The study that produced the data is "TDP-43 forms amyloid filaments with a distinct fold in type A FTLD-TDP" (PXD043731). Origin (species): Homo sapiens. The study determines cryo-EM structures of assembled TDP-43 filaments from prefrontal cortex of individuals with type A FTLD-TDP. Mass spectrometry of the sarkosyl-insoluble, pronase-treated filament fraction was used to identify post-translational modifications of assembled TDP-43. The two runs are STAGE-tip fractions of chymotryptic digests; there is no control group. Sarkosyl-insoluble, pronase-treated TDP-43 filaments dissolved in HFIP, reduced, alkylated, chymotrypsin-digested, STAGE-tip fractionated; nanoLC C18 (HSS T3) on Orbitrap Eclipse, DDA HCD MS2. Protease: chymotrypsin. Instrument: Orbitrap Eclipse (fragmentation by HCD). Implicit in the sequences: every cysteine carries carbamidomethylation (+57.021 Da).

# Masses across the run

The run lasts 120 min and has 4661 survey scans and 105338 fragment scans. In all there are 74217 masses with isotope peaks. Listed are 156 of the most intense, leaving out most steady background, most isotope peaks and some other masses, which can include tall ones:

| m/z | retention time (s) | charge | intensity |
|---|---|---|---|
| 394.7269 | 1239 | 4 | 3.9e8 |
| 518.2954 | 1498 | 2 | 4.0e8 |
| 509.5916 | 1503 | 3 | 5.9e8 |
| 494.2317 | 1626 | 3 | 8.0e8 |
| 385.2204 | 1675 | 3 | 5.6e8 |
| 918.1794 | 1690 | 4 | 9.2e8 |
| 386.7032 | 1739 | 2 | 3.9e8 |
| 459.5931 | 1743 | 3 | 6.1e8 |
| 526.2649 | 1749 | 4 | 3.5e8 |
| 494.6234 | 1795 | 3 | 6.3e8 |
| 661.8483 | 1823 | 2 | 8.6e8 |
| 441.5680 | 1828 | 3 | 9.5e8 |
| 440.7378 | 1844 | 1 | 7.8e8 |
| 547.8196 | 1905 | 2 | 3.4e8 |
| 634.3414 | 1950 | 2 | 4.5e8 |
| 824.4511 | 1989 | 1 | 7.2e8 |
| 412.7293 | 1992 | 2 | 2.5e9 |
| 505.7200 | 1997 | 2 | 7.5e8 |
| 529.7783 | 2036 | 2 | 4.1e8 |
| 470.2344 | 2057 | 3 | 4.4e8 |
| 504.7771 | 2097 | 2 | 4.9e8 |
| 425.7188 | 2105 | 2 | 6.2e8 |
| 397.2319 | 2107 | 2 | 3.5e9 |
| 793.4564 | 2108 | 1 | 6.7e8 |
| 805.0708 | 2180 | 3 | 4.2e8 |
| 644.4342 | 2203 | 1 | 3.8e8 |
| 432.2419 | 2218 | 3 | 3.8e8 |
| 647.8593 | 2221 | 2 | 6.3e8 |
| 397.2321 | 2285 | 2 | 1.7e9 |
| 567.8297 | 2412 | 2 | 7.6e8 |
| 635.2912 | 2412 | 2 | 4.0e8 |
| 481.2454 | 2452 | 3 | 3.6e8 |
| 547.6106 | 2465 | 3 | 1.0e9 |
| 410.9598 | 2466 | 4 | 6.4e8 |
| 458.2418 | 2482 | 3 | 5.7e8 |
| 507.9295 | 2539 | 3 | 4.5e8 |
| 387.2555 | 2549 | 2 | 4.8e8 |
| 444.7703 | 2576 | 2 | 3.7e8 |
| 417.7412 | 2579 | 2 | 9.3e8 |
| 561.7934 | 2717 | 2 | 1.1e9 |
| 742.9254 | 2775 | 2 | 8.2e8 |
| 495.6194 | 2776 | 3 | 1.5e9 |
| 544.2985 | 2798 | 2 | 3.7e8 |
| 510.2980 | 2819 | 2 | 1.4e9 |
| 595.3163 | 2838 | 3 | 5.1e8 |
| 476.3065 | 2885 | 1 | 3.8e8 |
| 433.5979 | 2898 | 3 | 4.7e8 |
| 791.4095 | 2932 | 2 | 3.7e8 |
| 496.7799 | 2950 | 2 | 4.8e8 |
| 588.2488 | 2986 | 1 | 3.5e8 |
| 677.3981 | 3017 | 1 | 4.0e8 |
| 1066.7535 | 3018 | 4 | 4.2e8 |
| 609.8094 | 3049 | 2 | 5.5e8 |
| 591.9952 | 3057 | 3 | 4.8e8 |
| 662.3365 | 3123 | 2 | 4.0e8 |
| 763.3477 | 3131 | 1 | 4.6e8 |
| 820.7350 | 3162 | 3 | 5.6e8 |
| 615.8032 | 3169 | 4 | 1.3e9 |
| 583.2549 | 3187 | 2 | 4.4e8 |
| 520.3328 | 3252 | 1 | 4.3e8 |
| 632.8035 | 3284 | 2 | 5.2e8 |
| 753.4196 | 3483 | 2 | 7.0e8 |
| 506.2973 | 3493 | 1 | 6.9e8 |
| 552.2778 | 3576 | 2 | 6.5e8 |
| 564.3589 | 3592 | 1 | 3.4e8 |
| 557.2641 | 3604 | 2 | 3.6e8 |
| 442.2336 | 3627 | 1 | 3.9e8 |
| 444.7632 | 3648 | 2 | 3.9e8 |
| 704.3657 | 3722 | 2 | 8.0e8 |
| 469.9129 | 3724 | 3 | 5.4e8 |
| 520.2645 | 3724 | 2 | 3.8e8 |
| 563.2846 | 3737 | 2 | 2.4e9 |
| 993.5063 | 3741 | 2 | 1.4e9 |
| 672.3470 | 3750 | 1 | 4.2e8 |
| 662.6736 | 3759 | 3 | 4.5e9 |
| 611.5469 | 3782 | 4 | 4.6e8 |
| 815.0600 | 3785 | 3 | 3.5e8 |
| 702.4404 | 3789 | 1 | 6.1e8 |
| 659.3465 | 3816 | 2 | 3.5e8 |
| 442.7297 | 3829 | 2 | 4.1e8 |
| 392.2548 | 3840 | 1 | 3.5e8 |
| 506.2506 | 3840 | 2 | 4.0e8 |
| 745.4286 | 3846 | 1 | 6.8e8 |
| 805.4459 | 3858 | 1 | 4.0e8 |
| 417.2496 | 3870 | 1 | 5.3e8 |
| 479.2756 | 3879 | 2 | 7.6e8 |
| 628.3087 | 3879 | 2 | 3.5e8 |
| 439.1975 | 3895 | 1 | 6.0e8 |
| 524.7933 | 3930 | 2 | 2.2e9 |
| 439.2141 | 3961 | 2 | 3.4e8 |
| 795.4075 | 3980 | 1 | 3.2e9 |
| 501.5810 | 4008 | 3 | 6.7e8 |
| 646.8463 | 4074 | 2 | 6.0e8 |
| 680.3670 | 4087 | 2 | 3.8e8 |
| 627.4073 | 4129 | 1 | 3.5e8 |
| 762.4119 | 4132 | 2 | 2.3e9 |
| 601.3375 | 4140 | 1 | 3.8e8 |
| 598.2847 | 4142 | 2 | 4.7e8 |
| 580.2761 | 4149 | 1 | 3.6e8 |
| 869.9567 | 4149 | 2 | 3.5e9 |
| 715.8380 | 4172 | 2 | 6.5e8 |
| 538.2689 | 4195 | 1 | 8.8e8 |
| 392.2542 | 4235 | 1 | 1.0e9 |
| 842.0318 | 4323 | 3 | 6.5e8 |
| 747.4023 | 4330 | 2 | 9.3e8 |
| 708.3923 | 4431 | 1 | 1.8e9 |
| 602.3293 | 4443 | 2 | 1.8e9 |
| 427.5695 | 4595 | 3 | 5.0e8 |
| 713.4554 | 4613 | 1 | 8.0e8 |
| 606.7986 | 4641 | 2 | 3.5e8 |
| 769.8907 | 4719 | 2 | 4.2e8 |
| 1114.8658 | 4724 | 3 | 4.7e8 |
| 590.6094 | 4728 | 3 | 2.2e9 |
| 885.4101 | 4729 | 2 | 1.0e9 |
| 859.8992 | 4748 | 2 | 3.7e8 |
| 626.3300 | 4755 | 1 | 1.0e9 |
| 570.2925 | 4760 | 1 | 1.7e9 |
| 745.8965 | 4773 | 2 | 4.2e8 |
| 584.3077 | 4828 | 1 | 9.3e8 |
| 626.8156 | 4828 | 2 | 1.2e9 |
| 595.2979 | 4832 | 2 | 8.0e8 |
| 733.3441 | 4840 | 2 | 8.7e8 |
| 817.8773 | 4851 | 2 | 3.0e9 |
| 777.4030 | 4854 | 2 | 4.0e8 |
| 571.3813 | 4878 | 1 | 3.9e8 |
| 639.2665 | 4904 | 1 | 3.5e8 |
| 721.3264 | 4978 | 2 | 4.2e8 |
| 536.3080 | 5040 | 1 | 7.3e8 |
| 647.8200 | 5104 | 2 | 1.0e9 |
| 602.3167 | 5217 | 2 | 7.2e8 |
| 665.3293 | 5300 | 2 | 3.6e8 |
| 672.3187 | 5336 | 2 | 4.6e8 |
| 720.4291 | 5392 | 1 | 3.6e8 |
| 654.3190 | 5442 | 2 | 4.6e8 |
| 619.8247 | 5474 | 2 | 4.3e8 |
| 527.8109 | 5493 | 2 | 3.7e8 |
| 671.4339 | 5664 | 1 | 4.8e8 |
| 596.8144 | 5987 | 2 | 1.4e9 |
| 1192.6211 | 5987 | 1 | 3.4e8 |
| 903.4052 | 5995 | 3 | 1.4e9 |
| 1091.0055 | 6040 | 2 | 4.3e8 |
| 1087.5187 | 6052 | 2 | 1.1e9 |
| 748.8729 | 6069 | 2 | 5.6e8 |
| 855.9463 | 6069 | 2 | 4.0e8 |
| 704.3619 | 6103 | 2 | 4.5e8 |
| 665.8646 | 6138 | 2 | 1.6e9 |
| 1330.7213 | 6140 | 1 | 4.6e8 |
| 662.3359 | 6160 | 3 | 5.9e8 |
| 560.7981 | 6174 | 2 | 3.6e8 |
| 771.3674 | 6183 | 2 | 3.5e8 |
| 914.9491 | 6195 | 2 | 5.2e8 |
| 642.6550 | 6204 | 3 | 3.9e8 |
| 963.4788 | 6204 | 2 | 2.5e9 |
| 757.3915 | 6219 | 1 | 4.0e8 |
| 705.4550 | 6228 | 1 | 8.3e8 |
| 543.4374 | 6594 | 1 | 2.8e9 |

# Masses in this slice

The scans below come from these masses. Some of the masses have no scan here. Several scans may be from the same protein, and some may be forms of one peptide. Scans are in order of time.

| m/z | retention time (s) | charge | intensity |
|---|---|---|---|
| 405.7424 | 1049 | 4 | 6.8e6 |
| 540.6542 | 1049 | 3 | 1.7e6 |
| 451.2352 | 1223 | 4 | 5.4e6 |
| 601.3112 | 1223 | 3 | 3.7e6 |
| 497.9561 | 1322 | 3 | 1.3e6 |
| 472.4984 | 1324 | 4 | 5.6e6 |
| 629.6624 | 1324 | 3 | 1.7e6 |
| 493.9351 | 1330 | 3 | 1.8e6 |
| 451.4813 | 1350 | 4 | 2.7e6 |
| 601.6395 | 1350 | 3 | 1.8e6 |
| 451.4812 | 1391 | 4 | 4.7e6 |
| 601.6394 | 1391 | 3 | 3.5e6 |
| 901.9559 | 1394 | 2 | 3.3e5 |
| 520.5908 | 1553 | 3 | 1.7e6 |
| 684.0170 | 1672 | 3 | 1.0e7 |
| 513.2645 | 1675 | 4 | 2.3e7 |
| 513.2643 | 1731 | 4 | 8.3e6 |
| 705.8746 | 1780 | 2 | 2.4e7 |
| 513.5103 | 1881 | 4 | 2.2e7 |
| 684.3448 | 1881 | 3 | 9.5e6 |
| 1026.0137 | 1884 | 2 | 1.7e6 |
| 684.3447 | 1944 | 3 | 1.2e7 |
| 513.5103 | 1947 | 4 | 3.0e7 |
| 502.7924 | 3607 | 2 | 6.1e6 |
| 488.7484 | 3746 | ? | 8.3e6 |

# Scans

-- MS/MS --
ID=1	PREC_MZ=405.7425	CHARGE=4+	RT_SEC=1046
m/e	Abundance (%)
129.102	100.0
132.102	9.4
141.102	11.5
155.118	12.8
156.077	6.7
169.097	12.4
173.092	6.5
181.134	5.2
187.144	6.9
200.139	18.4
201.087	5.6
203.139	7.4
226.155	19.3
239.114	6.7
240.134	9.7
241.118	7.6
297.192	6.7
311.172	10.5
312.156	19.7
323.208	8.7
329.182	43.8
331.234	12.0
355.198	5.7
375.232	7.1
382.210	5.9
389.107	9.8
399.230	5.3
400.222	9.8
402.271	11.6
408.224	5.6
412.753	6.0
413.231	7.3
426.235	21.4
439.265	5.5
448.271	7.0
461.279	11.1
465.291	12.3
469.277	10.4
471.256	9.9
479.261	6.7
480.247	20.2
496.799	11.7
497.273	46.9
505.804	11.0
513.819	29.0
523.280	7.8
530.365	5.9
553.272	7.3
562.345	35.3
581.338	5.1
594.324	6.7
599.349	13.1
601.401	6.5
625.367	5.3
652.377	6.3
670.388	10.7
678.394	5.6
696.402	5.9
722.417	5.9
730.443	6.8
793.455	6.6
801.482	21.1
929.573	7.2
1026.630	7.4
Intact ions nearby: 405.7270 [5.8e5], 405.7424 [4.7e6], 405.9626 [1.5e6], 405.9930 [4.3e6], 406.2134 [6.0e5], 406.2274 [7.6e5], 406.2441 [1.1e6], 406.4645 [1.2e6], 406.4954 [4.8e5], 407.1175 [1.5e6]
Call: KEAPAPPKAEAKAKAL (prob. 0.99)
Source protein: Large ribosomal subunit protein uL23 (RPL23A, P62750)
Fragment annotation: 132.102 [y1]; 141.102 [AP-28 internal]; 169.097 [AP internal]; 173.092 [EA-28 internal]; 200.139 [KA internal]; 201.087 [EA internal]; 203.139 [y2]; 226.155 [PK internal]; 240.134 [b2-18]; 241.118 [b2-17]; 297.192 [PKA internal]; 311.172 [b3-18]; 312.156 [b3-17]; 323.208 [PPK internal]; 329.182 [b3]; 331.234 [y3]; 375.232 [y11^3+]; 400.222 [KAEA internal]; 402.271 [y4]; 408.224 [b4-18]; 426.235 [b4]; 465.291 [y9^2+]; 469.277 [a5]; 479.261 [b5-18]; 480.247 [b5-17]; 497.273 [b5]; 513.819 [y10^2+]; 530.365 [y5]; 562.345 [y11^2+]; 594.324 [b6]; 601.401 [y6]; 625.367 [PKAEAK internal]; 730.443 [y7]; 801.482 [y8]; 929.573 [y9]; 1026.630 [y10]

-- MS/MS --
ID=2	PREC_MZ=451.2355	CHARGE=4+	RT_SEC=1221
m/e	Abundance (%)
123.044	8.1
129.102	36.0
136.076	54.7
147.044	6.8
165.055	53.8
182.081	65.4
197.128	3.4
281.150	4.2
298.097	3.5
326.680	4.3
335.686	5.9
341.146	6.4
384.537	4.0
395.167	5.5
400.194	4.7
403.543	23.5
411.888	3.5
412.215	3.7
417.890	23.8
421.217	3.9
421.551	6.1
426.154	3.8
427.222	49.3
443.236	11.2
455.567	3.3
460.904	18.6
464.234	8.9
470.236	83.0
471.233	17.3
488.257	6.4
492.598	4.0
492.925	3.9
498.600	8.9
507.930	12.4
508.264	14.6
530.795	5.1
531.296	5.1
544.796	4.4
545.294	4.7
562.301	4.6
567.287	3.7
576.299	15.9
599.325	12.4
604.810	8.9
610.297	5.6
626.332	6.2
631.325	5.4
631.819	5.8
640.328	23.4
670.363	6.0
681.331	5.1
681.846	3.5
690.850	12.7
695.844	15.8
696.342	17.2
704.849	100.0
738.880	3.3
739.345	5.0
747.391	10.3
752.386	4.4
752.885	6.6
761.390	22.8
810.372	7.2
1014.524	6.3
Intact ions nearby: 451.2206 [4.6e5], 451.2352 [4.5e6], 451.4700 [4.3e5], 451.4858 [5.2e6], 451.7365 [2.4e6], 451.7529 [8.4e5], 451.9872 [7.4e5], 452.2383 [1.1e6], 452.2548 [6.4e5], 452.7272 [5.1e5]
Call: RENAKAKTDHGAEIVY (prob. 0.99)
Source protein: Microtubule-associated protein tau (MAPT, P10636)
Fragment annotation: 136.076 [imm. Y]; 182.081 [y1]; 281.150 [y2]; 326.680 [b6-18^2+]; 335.686 [b6^2+]; 384.537 [b10^3+]; 395.167 [HGAE internal]; 400.194 [b3]; 403.543 [b11^3+]; 427.222 [b12^3+]; 443.236 [a4]; 470.236 [b13^3+]; 471.233 [b4]; 507.930 [b14^3+]; 508.264 [b14^3+ isotope]; 576.299 [b10^2+]; 599.325 [b5]; 604.810 [b11^2+]; 631.325 [b12-18^2+]; 631.819 [b12-17^2+]; 640.328 [b12^2+]; 670.363 [b6]; 695.844 [b13-18^2+]; 696.342 [b13-17^2+]; 704.849 [b13^2+]; 752.386 [b14-18^2+]; 752.885 [b14-17^2+]; 761.390 [b14^2+]; 1014.524 [b9]

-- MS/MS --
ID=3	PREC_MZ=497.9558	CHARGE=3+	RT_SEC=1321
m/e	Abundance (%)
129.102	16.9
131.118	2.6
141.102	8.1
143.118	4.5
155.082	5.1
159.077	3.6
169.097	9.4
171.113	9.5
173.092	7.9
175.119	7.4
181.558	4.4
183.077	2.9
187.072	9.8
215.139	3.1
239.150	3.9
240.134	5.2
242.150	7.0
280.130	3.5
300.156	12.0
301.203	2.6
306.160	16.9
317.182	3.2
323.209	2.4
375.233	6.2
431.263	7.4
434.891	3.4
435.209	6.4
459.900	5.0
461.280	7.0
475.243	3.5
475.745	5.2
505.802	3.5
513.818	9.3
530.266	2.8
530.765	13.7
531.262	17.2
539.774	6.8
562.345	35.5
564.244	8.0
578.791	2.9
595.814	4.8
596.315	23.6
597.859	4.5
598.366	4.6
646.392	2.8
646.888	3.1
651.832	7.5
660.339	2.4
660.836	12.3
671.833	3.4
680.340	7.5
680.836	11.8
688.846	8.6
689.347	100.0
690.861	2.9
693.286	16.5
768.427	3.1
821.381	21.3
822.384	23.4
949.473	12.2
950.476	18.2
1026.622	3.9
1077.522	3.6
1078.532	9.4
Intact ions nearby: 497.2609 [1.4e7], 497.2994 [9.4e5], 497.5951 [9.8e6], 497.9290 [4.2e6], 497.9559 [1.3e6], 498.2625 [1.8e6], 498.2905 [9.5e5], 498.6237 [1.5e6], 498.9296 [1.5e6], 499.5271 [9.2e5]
Relative to scan 1, this peptide measures about 128.10 Da lighter. The peaks in common include scan 1's y10, y10^2+ and y11^2+.
Call: EAPAPPKAEAKAKAL (prob. 0.90)
Source protein: Large ribosomal subunit protein uL23 (RPL23A, P62750)
Fragment annotation: 173.092 [a2]; 183.077 [b2-18]; 280.130 [b3-18]; 301.203 [y6^2+]; 431.263 [y13^3+]; 513.818 [y10^2+]; 562.345 [y11^2+]; 597.859 [y12^2+]; 598.366 [y12^2+ isotope]; 646.392 [y13^2+]; 646.888 [y13^2+ isotope]; 1026.622 [y10]

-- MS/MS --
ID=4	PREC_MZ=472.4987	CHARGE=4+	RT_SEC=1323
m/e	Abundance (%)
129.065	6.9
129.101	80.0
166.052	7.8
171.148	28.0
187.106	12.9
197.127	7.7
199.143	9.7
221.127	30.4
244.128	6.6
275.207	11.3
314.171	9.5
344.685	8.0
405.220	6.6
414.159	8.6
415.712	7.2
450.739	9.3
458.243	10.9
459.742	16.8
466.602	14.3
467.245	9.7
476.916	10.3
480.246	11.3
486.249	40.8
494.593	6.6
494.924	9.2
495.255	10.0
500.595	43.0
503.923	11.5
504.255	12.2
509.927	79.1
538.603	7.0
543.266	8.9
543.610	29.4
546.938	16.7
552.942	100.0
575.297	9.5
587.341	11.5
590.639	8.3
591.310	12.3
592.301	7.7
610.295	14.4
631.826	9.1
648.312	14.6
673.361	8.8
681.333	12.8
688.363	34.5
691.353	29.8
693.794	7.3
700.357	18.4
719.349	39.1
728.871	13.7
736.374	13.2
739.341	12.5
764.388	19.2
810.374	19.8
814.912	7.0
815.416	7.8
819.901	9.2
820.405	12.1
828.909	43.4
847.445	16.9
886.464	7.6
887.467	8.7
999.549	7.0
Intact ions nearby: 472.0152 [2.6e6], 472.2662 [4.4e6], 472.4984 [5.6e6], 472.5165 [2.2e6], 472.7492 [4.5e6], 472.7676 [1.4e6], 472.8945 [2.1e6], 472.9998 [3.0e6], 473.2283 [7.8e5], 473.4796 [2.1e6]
Call: TFRENAKAKTDHGAEIV (prob. 0.99)
Source protein: Microtubule-associated protein tau (MAPT, P10636)
Fragment annotation: 129.065 [GA internal]; 221.127 [a2]; 314.171 [AEI internal]; 405.220 [b3]; 415.712 [b7-17^2+]; 450.739 [b8-18^2+]; 459.742 [b8^2+]; 467.245 [b12^3+]; 486.249 [b13^3+]; 494.924 [y14^3+]; 495.255 [y14^3+ isotope]; 509.927 [b14^3+]; 552.942 [b15^3+]; 590.639 [b16^3+]; 631.826 [b11^2+]; 648.312 [b5]; 691.353 [b12-18^2+]; 700.357 [b12^2+]; 719.349 [b6]; 728.871 [b13^2+]; 764.388 [b14^2+]; 819.901 [b15-18^2+]; 820.405 [b15-17^2+]; 828.909 [b15^2+]; 847.445 [b7]

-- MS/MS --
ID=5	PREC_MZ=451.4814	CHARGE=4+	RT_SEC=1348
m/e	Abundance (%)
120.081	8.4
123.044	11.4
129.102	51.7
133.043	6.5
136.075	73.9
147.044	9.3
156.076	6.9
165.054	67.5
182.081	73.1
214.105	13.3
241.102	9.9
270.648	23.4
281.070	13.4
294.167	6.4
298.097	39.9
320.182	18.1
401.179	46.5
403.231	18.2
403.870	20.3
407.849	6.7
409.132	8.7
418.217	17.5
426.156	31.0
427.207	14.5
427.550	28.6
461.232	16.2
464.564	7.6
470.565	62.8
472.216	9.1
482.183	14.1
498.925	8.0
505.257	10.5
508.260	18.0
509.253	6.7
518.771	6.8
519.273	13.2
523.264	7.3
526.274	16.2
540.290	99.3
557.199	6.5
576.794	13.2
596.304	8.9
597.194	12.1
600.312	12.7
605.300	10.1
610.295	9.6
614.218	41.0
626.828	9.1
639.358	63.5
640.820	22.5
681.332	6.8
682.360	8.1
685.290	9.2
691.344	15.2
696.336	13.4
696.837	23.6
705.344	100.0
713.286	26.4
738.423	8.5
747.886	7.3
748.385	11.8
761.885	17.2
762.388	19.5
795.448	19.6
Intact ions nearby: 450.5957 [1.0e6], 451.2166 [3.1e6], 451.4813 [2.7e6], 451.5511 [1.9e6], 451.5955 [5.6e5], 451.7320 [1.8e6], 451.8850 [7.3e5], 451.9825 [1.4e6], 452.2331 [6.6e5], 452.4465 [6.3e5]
Relative to scan 2, the neutral mass is about 0.98 Da heavier. The peaks in common include that scan's y1. Moved by the same mass, divided by the ion's charge: that scan's b3 to 401.179, b4 to 472.216, b5 to 600.312, b10^2+ to 576.794, b11^2+ to 605.300.
Call: REN(deam)AKAKTDHGAEIVY (prob. 0.98)
Source protein: Microtubule-associated protein tau (MAPT, P10636)
Fragment annotation: 136.075 [imm. Y]; 182.081 [y1]; 401.179 [b3]; 403.870 [b11^3+]; 427.550 [b12^3+]; 470.565 [b13^3+]; 472.216 [b4]; 508.260 [b9^2+]; 576.794 [b10^2+]; 596.304 [b11-18^2+]; 600.312 [b5]; 605.300 [b11^2+]; 640.820 [b12^2+]; 696.336 [b13-18^2+]; 705.344 [b13^2+]; 761.885 [b14^2+]; 762.388 [b14^2+ isotope]

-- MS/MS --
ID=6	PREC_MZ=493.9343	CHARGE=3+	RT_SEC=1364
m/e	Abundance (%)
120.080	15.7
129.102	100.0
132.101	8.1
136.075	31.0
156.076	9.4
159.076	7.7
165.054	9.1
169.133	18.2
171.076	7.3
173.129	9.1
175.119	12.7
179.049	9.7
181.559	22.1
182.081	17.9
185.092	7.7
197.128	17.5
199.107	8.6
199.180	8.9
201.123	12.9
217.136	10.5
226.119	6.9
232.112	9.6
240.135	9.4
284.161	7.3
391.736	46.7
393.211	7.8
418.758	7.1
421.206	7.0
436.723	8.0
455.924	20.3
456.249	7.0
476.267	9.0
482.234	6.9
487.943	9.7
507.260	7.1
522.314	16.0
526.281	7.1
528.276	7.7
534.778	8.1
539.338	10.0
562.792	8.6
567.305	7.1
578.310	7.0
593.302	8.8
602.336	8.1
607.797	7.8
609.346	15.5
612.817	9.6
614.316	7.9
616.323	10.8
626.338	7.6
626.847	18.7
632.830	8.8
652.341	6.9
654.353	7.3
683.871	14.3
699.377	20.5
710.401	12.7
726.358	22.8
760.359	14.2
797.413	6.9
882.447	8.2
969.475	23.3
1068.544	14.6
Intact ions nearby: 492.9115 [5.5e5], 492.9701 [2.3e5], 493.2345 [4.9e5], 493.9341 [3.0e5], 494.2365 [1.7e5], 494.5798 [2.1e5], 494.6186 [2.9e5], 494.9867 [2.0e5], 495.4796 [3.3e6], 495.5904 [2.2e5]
Call: KSPVVSGDTSPRHL (prob. 0.99)
Source protein: Microtubule-associated protein tau (MAPT, P10636)
Fragment annotation: 132.101 [y1]; 199.107 [b2-17]; 522.314 [y4]; 528.276 [b11^2+]; 534.778 [y10^2+]; 609.346 [y5]; 632.830 [y12^2+]; 710.401 [y6]; 882.447 [y8]; 969.475 [y9]; 1068.544 [y10]

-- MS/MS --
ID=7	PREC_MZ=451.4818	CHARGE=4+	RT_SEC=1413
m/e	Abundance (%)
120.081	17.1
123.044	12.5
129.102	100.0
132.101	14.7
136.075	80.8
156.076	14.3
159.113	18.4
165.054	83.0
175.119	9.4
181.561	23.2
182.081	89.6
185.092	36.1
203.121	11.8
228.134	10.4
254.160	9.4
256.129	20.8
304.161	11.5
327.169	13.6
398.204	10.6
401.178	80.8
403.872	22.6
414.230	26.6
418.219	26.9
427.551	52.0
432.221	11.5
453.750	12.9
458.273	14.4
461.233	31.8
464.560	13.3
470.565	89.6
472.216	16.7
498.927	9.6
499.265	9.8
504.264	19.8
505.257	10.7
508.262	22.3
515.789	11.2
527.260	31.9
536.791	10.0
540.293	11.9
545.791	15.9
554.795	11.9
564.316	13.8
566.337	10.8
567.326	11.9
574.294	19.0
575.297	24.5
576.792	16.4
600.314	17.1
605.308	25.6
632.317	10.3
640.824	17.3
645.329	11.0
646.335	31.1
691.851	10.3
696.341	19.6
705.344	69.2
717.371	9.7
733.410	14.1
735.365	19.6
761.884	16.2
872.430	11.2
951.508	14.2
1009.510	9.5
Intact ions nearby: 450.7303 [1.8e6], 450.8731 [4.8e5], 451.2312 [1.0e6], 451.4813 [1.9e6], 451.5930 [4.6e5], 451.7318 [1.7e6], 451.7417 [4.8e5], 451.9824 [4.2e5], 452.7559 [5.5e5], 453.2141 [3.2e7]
The same precursor as scan 5. Shared peaks include scan 5's b11^2+, b11^3+, b12^2+, b12^3+, b13^2+, b13^3+, b14^2+ and y1.
Call: REN(deam)AKAKTDHGAEIVY (prob. 0.98)
Source protein: Microtubule-associated protein tau (MAPT, P10636)
Fragment annotation: 136.075 [imm. Y]; 182.081 [y1]; 327.169 [b6-18^2+]; 401.178 [b3]; 403.872 [b11^3+]; 427.551 [b12^3+]; 470.565 [b13^3+]; 472.216 [b4]; 508.262 [b9^2+]; 576.792 [b10^2+]; 600.314 [b5]; 605.308 [b11^2+]; 640.824 [b12^2+]; 696.341 [b13-18^2+]; 705.344 [b13^2+]; 761.884 [b14^2+]

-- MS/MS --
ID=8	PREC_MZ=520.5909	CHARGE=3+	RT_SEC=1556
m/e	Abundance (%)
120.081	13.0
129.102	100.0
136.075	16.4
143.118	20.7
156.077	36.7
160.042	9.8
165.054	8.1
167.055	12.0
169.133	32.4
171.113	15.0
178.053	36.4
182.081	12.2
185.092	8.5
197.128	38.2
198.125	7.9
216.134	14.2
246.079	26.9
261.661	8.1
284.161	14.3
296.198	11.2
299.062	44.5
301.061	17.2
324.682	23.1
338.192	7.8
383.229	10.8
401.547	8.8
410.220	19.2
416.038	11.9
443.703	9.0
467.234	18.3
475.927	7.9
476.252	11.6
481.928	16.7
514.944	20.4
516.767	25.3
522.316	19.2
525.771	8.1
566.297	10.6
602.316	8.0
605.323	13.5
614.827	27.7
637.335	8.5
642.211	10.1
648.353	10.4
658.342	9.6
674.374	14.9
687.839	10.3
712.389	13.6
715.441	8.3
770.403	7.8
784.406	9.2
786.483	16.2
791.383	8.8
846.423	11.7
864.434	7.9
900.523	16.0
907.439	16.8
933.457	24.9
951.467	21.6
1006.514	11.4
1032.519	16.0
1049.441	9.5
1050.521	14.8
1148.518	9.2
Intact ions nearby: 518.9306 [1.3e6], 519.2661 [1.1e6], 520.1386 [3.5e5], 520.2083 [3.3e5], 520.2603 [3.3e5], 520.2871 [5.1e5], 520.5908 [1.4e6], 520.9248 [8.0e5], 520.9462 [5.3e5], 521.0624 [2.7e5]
Against scan 6, the neutral mass is about 79.97 Da heavier. Recurring here: that scan's y4. Shifted by that mass: scan 6's y9 to 1049.441, y10 to 1148.518.
Call: KSPVVSGDTS(ph)PRHL (prob. 0.50); or KSPVVSGDT(ph)SPRHL (prob. 0.35)
The site of the modification is ambiguous.
Source protein: Microtubule-associated protein tau (MAPT, P10636)
Fragment annotation under the best match: 198.125 [b2-18]; 216.134 [b2]; 261.661 [y4^2+]; 522.316 [y4]; 525.771 [y10-98^2+]; 770.403 [b8]; 864.434 [y8-98]; 951.467 [y9-98]; 1049.441 [y9]; 1148.518 [y10]

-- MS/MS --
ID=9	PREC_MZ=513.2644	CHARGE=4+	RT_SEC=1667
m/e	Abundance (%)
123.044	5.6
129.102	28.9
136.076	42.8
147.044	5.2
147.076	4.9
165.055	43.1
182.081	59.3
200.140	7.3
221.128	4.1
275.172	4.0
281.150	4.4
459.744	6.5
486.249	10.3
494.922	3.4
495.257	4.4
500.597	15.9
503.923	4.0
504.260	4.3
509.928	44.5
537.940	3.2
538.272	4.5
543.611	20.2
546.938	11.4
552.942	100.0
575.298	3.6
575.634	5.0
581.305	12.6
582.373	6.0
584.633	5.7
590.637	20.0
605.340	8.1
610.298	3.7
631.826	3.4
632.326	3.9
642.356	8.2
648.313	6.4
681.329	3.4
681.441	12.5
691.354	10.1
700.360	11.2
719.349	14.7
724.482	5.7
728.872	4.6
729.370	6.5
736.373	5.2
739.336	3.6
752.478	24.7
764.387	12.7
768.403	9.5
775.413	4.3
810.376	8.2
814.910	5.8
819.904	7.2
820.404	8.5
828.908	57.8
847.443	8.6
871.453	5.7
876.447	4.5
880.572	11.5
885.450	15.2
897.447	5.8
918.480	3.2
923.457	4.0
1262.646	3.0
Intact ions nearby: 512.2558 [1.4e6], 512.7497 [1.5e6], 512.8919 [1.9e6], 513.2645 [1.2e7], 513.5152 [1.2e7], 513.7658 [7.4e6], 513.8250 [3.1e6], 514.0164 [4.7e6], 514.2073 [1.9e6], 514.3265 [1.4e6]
Against scan 4, the neutral mass is about 163.06 Da heavier. Shared peaks include that scan's b12^2+, b13^2+, b13^3+, b14^2+, b14^3+, b15^2+, b15^3+ and b16^3+.
Call: TFRENAKAKTDHGAEIVY (prob. 0.99)
Source protein: Microtubule-associated protein tau (MAPT, P10636)
Fragment annotation: 136.076 [imm. Y]; 182.081 [y1]; 200.140 [AK internal]; 221.128 [a2]; 281.150 [y2]; 459.744 [b8^2+]; 486.249 [b13^3+]; 509.928 [b14^3+]; 552.942 [b15^3+]; 590.637 [b16^3+]; 631.826 [b11^2+]; 632.326 [b11^2+ isotope]; 648.313 [b5]; 691.354 [b12-18^2+]; 700.360 [b12^2+]; 719.349 [b6]; 728.872 [b13^2+]; 729.370 [b13^2+ isotope]; 764.387 [b14^2+]; 819.904 [b15-18^2+]; 820.404 [b15-17^2+]; 828.908 [b15^2+]; 847.443 [b7]; 876.447 [b16-18^2+]; 885.450 [b16^2+]; 918.480 [b8]; 1262.646 [b11]

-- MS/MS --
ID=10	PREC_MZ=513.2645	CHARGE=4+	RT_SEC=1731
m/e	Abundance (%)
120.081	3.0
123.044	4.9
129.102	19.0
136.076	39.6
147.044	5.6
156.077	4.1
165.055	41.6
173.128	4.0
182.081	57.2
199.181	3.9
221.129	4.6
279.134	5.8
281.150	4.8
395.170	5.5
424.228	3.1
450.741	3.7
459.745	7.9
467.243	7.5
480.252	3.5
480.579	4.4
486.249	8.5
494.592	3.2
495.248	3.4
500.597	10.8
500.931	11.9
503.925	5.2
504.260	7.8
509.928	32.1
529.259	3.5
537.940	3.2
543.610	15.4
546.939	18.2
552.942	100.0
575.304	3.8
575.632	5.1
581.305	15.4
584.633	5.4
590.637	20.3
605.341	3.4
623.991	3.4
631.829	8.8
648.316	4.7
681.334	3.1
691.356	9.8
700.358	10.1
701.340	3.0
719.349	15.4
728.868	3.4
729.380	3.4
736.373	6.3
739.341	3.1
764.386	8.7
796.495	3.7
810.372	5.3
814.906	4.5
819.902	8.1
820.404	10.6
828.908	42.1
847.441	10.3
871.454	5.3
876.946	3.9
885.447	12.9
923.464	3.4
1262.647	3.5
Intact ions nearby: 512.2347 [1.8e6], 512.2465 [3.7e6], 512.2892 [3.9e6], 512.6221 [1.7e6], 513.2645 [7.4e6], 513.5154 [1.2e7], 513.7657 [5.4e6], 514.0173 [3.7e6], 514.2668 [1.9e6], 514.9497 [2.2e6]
Same precursor as scan 9. Shared peaks include scan 9's b14^2+, b14^3+, b15^2+, b15^3+, b16^2+, b16^3+, y1 and y2.
Call: TFRENAKAKTDHGAEIVY (prob. 0.99)
Source protein: Microtubule-associated protein tau (MAPT, P10636)
Fragment annotation: 120.081 [imm. F]; 136.076 [imm. Y]; 182.081 [y1]; 221.129 [a2]; 281.150 [y2]; 395.170 [HGAE internal]; 424.228 [b7^2+]; 450.741 [b8-18^2+]; 459.745 [b8^2+]; 467.243 [b12^3+]; 486.249 [b13^3+]; 509.928 [b14^3+]; 552.942 [b15^3+]; 590.637 [b16^3+]; 631.829 [b11^2+]; 648.316 [b5]; 691.356 [b12-18^2+]; 700.358 [b12^2+]; 701.340 [b6-18]; 719.349 [b6]; 728.868 [b13^2+]; 764.386 [b14^2+]; 814.906 [y15-17^2+]; 819.902 [b15-18^2+]; 820.404 [b15-17^2+]; 828.908 [b15^2+]; 847.441 [b7]; 876.946 [b16-17^2+]; 885.447 [b16^2+]; 1262.647 [b11]

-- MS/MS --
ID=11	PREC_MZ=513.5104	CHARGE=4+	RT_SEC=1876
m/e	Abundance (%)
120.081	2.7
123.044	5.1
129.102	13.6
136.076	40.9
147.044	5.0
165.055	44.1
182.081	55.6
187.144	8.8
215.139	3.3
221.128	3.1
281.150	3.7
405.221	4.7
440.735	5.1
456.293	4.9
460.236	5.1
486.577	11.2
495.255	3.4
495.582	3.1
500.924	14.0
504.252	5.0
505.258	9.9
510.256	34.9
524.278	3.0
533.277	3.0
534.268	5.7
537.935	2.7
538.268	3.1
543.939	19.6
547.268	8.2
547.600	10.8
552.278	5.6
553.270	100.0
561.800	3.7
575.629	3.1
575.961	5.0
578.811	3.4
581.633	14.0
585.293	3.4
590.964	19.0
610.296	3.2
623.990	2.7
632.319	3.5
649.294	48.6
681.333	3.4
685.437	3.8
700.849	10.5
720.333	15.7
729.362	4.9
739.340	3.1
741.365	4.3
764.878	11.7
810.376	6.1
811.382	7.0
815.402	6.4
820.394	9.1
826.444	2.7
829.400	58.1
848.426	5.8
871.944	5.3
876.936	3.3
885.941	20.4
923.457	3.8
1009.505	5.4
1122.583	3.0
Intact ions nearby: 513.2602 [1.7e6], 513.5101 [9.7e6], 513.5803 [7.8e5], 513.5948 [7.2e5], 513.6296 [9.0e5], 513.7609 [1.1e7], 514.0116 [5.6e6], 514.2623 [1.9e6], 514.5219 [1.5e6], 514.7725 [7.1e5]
Relative to scan 10, the neutral mass is about 0.98 Da heavier. Recurring here: scan 10's y1 and y2. Shifted by that mass, divided by the ion's charge: that scan's b5 to 649.294, b6 to 720.333, b7 to 848.426, b8^2+ to 460.236, b11^2+ to 632.319.
Call: TFREN(deam)AKAKTDHGAEIVY (prob. 0.99)
Source protein: Microtubule-associated protein tau (MAPT, P10636)
Fragment annotation: 120.081 [imm. F]; 136.076 [imm. Y]; 182.081 [y1]; 221.128 [a2]; 281.150 [y2]; 405.221 [b3]; 460.236 [b8^2+]; 486.577 [b13^3+]; 510.256 [b14^3+]; 524.278 [b9^2+]; 534.268 [b4]; 553.270 [b15^3+]; 590.964 [b16^3+]; 623.990 [b17^3+]; 632.319 [b11^2+]; 649.294 [b5]; 700.849 [b12^2+]; 720.333 [b6]; 729.362 [b13^2+]; 764.878 [b14^2+]; 820.394 [b15-18^2+]; 829.400 [b15^2+]; 848.426 [b7]; 876.936 [b16-18^2+]; 885.941 [b16^2+]

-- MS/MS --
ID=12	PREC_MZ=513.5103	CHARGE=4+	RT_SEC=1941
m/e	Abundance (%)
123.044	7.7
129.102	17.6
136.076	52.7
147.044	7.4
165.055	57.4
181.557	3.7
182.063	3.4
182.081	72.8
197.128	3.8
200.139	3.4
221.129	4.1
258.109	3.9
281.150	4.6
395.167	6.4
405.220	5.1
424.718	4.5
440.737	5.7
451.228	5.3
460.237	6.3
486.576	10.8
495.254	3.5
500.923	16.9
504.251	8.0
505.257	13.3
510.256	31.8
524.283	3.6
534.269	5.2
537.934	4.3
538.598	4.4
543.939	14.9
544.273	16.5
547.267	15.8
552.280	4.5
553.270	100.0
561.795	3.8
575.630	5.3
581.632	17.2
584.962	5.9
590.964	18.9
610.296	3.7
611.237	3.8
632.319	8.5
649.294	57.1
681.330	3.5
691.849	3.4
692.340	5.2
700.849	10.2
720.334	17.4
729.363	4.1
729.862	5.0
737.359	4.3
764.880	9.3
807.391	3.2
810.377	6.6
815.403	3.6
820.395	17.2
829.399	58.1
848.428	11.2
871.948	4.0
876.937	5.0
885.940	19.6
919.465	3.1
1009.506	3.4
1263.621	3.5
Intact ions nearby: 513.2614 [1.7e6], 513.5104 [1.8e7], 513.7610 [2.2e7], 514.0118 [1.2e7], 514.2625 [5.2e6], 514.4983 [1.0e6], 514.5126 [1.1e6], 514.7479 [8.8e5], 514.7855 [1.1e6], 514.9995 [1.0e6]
Same precursor as scan 11. The peaks in common include that scan's b14^2+, b14^3+, b15^2+, b15^3+, b16^2+, b16^3+, y1 and y2.
Call: TFREN(deam)AKAKTDHGAEIVY (prob. 0.99)
Source protein: Microtubule-associated protein tau (MAPT, P10636)
Fragment annotation: 136.076 [imm. Y]; 182.081 [y1]; 200.139 [AK internal]; 221.129 [a2]; 258.109 [GAE internal]; 281.150 [y2]; 395.167 [HGAE internal]; 405.220 [b3]; 424.718 [b7^2+]; 451.228 [b8-18^2+]; 460.237 [b8^2+]; 486.576 [b13^3+]; 510.256 [b14^3+]; 524.283 [b9^2+]; 534.269 [b4]; 553.270 [b15^3+]; 590.964 [b16^3+]; 632.319 [b11^2+]; 649.294 [b5]; 691.849 [b12-18^2+]; 692.340 [b12-17^2+]; 700.849 [b12^2+]; 720.334 [b6]; 729.363 [b13^2+]; 729.862 [b13^2+ isotope]; 764.880 [b14^2+]; 820.395 [b15-18^2+]; 829.399 [b15^2+]; 848.428 [b7]; 876.937 [b16-18^2+]; 885.940 [b16^2+]; 919.465 [b8]

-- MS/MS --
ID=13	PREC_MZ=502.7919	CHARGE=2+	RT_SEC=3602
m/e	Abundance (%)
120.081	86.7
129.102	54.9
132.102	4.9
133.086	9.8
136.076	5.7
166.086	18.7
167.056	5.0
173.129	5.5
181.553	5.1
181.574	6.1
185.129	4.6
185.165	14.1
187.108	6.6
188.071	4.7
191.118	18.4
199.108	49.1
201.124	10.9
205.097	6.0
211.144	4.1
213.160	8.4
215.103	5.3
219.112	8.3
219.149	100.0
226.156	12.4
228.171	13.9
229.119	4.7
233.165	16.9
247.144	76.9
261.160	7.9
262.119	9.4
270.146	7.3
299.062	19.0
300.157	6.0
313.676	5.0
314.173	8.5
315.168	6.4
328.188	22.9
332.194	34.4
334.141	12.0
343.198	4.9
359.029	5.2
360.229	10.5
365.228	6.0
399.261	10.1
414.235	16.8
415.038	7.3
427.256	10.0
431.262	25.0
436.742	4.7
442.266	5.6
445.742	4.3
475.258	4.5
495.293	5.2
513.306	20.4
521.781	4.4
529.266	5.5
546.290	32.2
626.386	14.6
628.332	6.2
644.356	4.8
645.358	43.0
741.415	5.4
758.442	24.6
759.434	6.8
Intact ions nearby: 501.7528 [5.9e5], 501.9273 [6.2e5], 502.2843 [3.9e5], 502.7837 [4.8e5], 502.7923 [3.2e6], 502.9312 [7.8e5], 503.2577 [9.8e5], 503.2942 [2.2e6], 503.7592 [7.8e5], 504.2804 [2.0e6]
Call: VFIVDVKAN (prob. 0.99)
Source protein: Large ribosomal subunit protein uL23 (RPL23A, P62750)
Fragment annotation: 120.081 [imm. F]; 185.165 [IV-28 internal]; 187.108 [VD-28 internal]; 213.160 [IV internal]; 215.103 [VD internal]; 219.149 [a2]; 228.171 [VK internal]; 233.165 [FI-28 internal]; 247.144 [b2]; 261.160 [FI internal]; 314.173 [y6-18^2+]; 315.168 [y3-17]; 328.188 [IVD internal]; 332.194 [y3]; 343.198 [DVK internal]; 360.229 [b3]; 414.235 [y4-17]; 427.256 [IVDV internal]; 431.262 [y4]; 442.266 [VDVK internal]; 475.258 [FIVD internal]; 529.266 [y5-17]; 546.290 [y5]; 628.332 [y6-17]; 645.358 [y6]; 741.415 [y7-17]; 758.442 [y7]

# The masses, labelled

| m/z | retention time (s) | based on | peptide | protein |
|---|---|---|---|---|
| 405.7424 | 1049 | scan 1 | KEAPAPPKAEAKAKAL | RPL23A |
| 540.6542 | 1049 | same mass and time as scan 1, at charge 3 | KEAPAPPKAEAKAKAL | RPL23A |
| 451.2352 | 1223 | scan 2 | RENAKAKTDHGAEIVY | MAPT |
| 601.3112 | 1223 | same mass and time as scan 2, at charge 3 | RENAKAKTDHGAEIVY | MAPT |
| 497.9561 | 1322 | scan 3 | EAPAPPKAEAKAKAL | RPL23A |
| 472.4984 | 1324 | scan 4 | TFRENAKAKTDHGAEIV | MAPT |
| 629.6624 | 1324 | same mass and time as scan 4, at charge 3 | TFRENAKAKTDHGAEIV | MAPT |
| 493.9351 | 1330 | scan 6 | KSPVVSGDTSPRHL | MAPT |
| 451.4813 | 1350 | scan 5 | REN(deam)AKAKTDHGAEIVY | MAPT |
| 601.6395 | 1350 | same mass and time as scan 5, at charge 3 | REN(deam)AKAKTDHGAEIVY | MAPT |
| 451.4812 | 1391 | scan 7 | REN(deam)AKAKTDHGAEIVY | MAPT |
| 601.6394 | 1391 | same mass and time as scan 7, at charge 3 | REN(deam)AKAKTDHGAEIVY | MAPT |
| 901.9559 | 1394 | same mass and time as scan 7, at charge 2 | REN(deam)AKAKTDHGAEIVY | MAPT |
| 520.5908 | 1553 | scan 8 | KSPVVSGDTS(ph)PRHL (site uncertain) | MAPT |
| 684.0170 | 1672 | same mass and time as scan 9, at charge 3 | TFRENAKAKTDHGAEIVY | MAPT |
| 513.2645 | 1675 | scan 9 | TFRENAKAKTDHGAEIVY | MAPT |
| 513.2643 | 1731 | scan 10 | TFRENAKAKTDHGAEIVY | MAPT |
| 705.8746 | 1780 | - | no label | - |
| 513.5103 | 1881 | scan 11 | TFREN(deam)AKAKTDHGAEIVY | MAPT |
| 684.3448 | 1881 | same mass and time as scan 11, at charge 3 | TFREN(deam)AKAKTDHGAEIVY | MAPT |
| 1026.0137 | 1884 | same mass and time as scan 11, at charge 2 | TFREN(deam)AKAKTDHGAEIVY | MAPT |
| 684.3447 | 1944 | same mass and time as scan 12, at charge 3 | TFREN(deam)AKAKTDHGAEIVY | MAPT |
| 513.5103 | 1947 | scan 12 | TFREN(deam)AKAKTDHGAEIVY | MAPT |
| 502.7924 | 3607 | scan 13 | VFIVDVKAN | RPL23A |
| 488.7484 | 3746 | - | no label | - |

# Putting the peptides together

- Scans 1, 3 and 13: 3 peptides of Large ribosomal subunit protein uL23 (RPL23A, P62750). These scans cover residues 7-22 and 97-105 of its 156 residues.
- Scans 2, 4, 5, 6, 7, 8, 9, 10, 11 and 12: 4 peptides of Microtubule-associated protein tau (MAPT, P10636). These scans cover residues 694-725 of its 758 residues.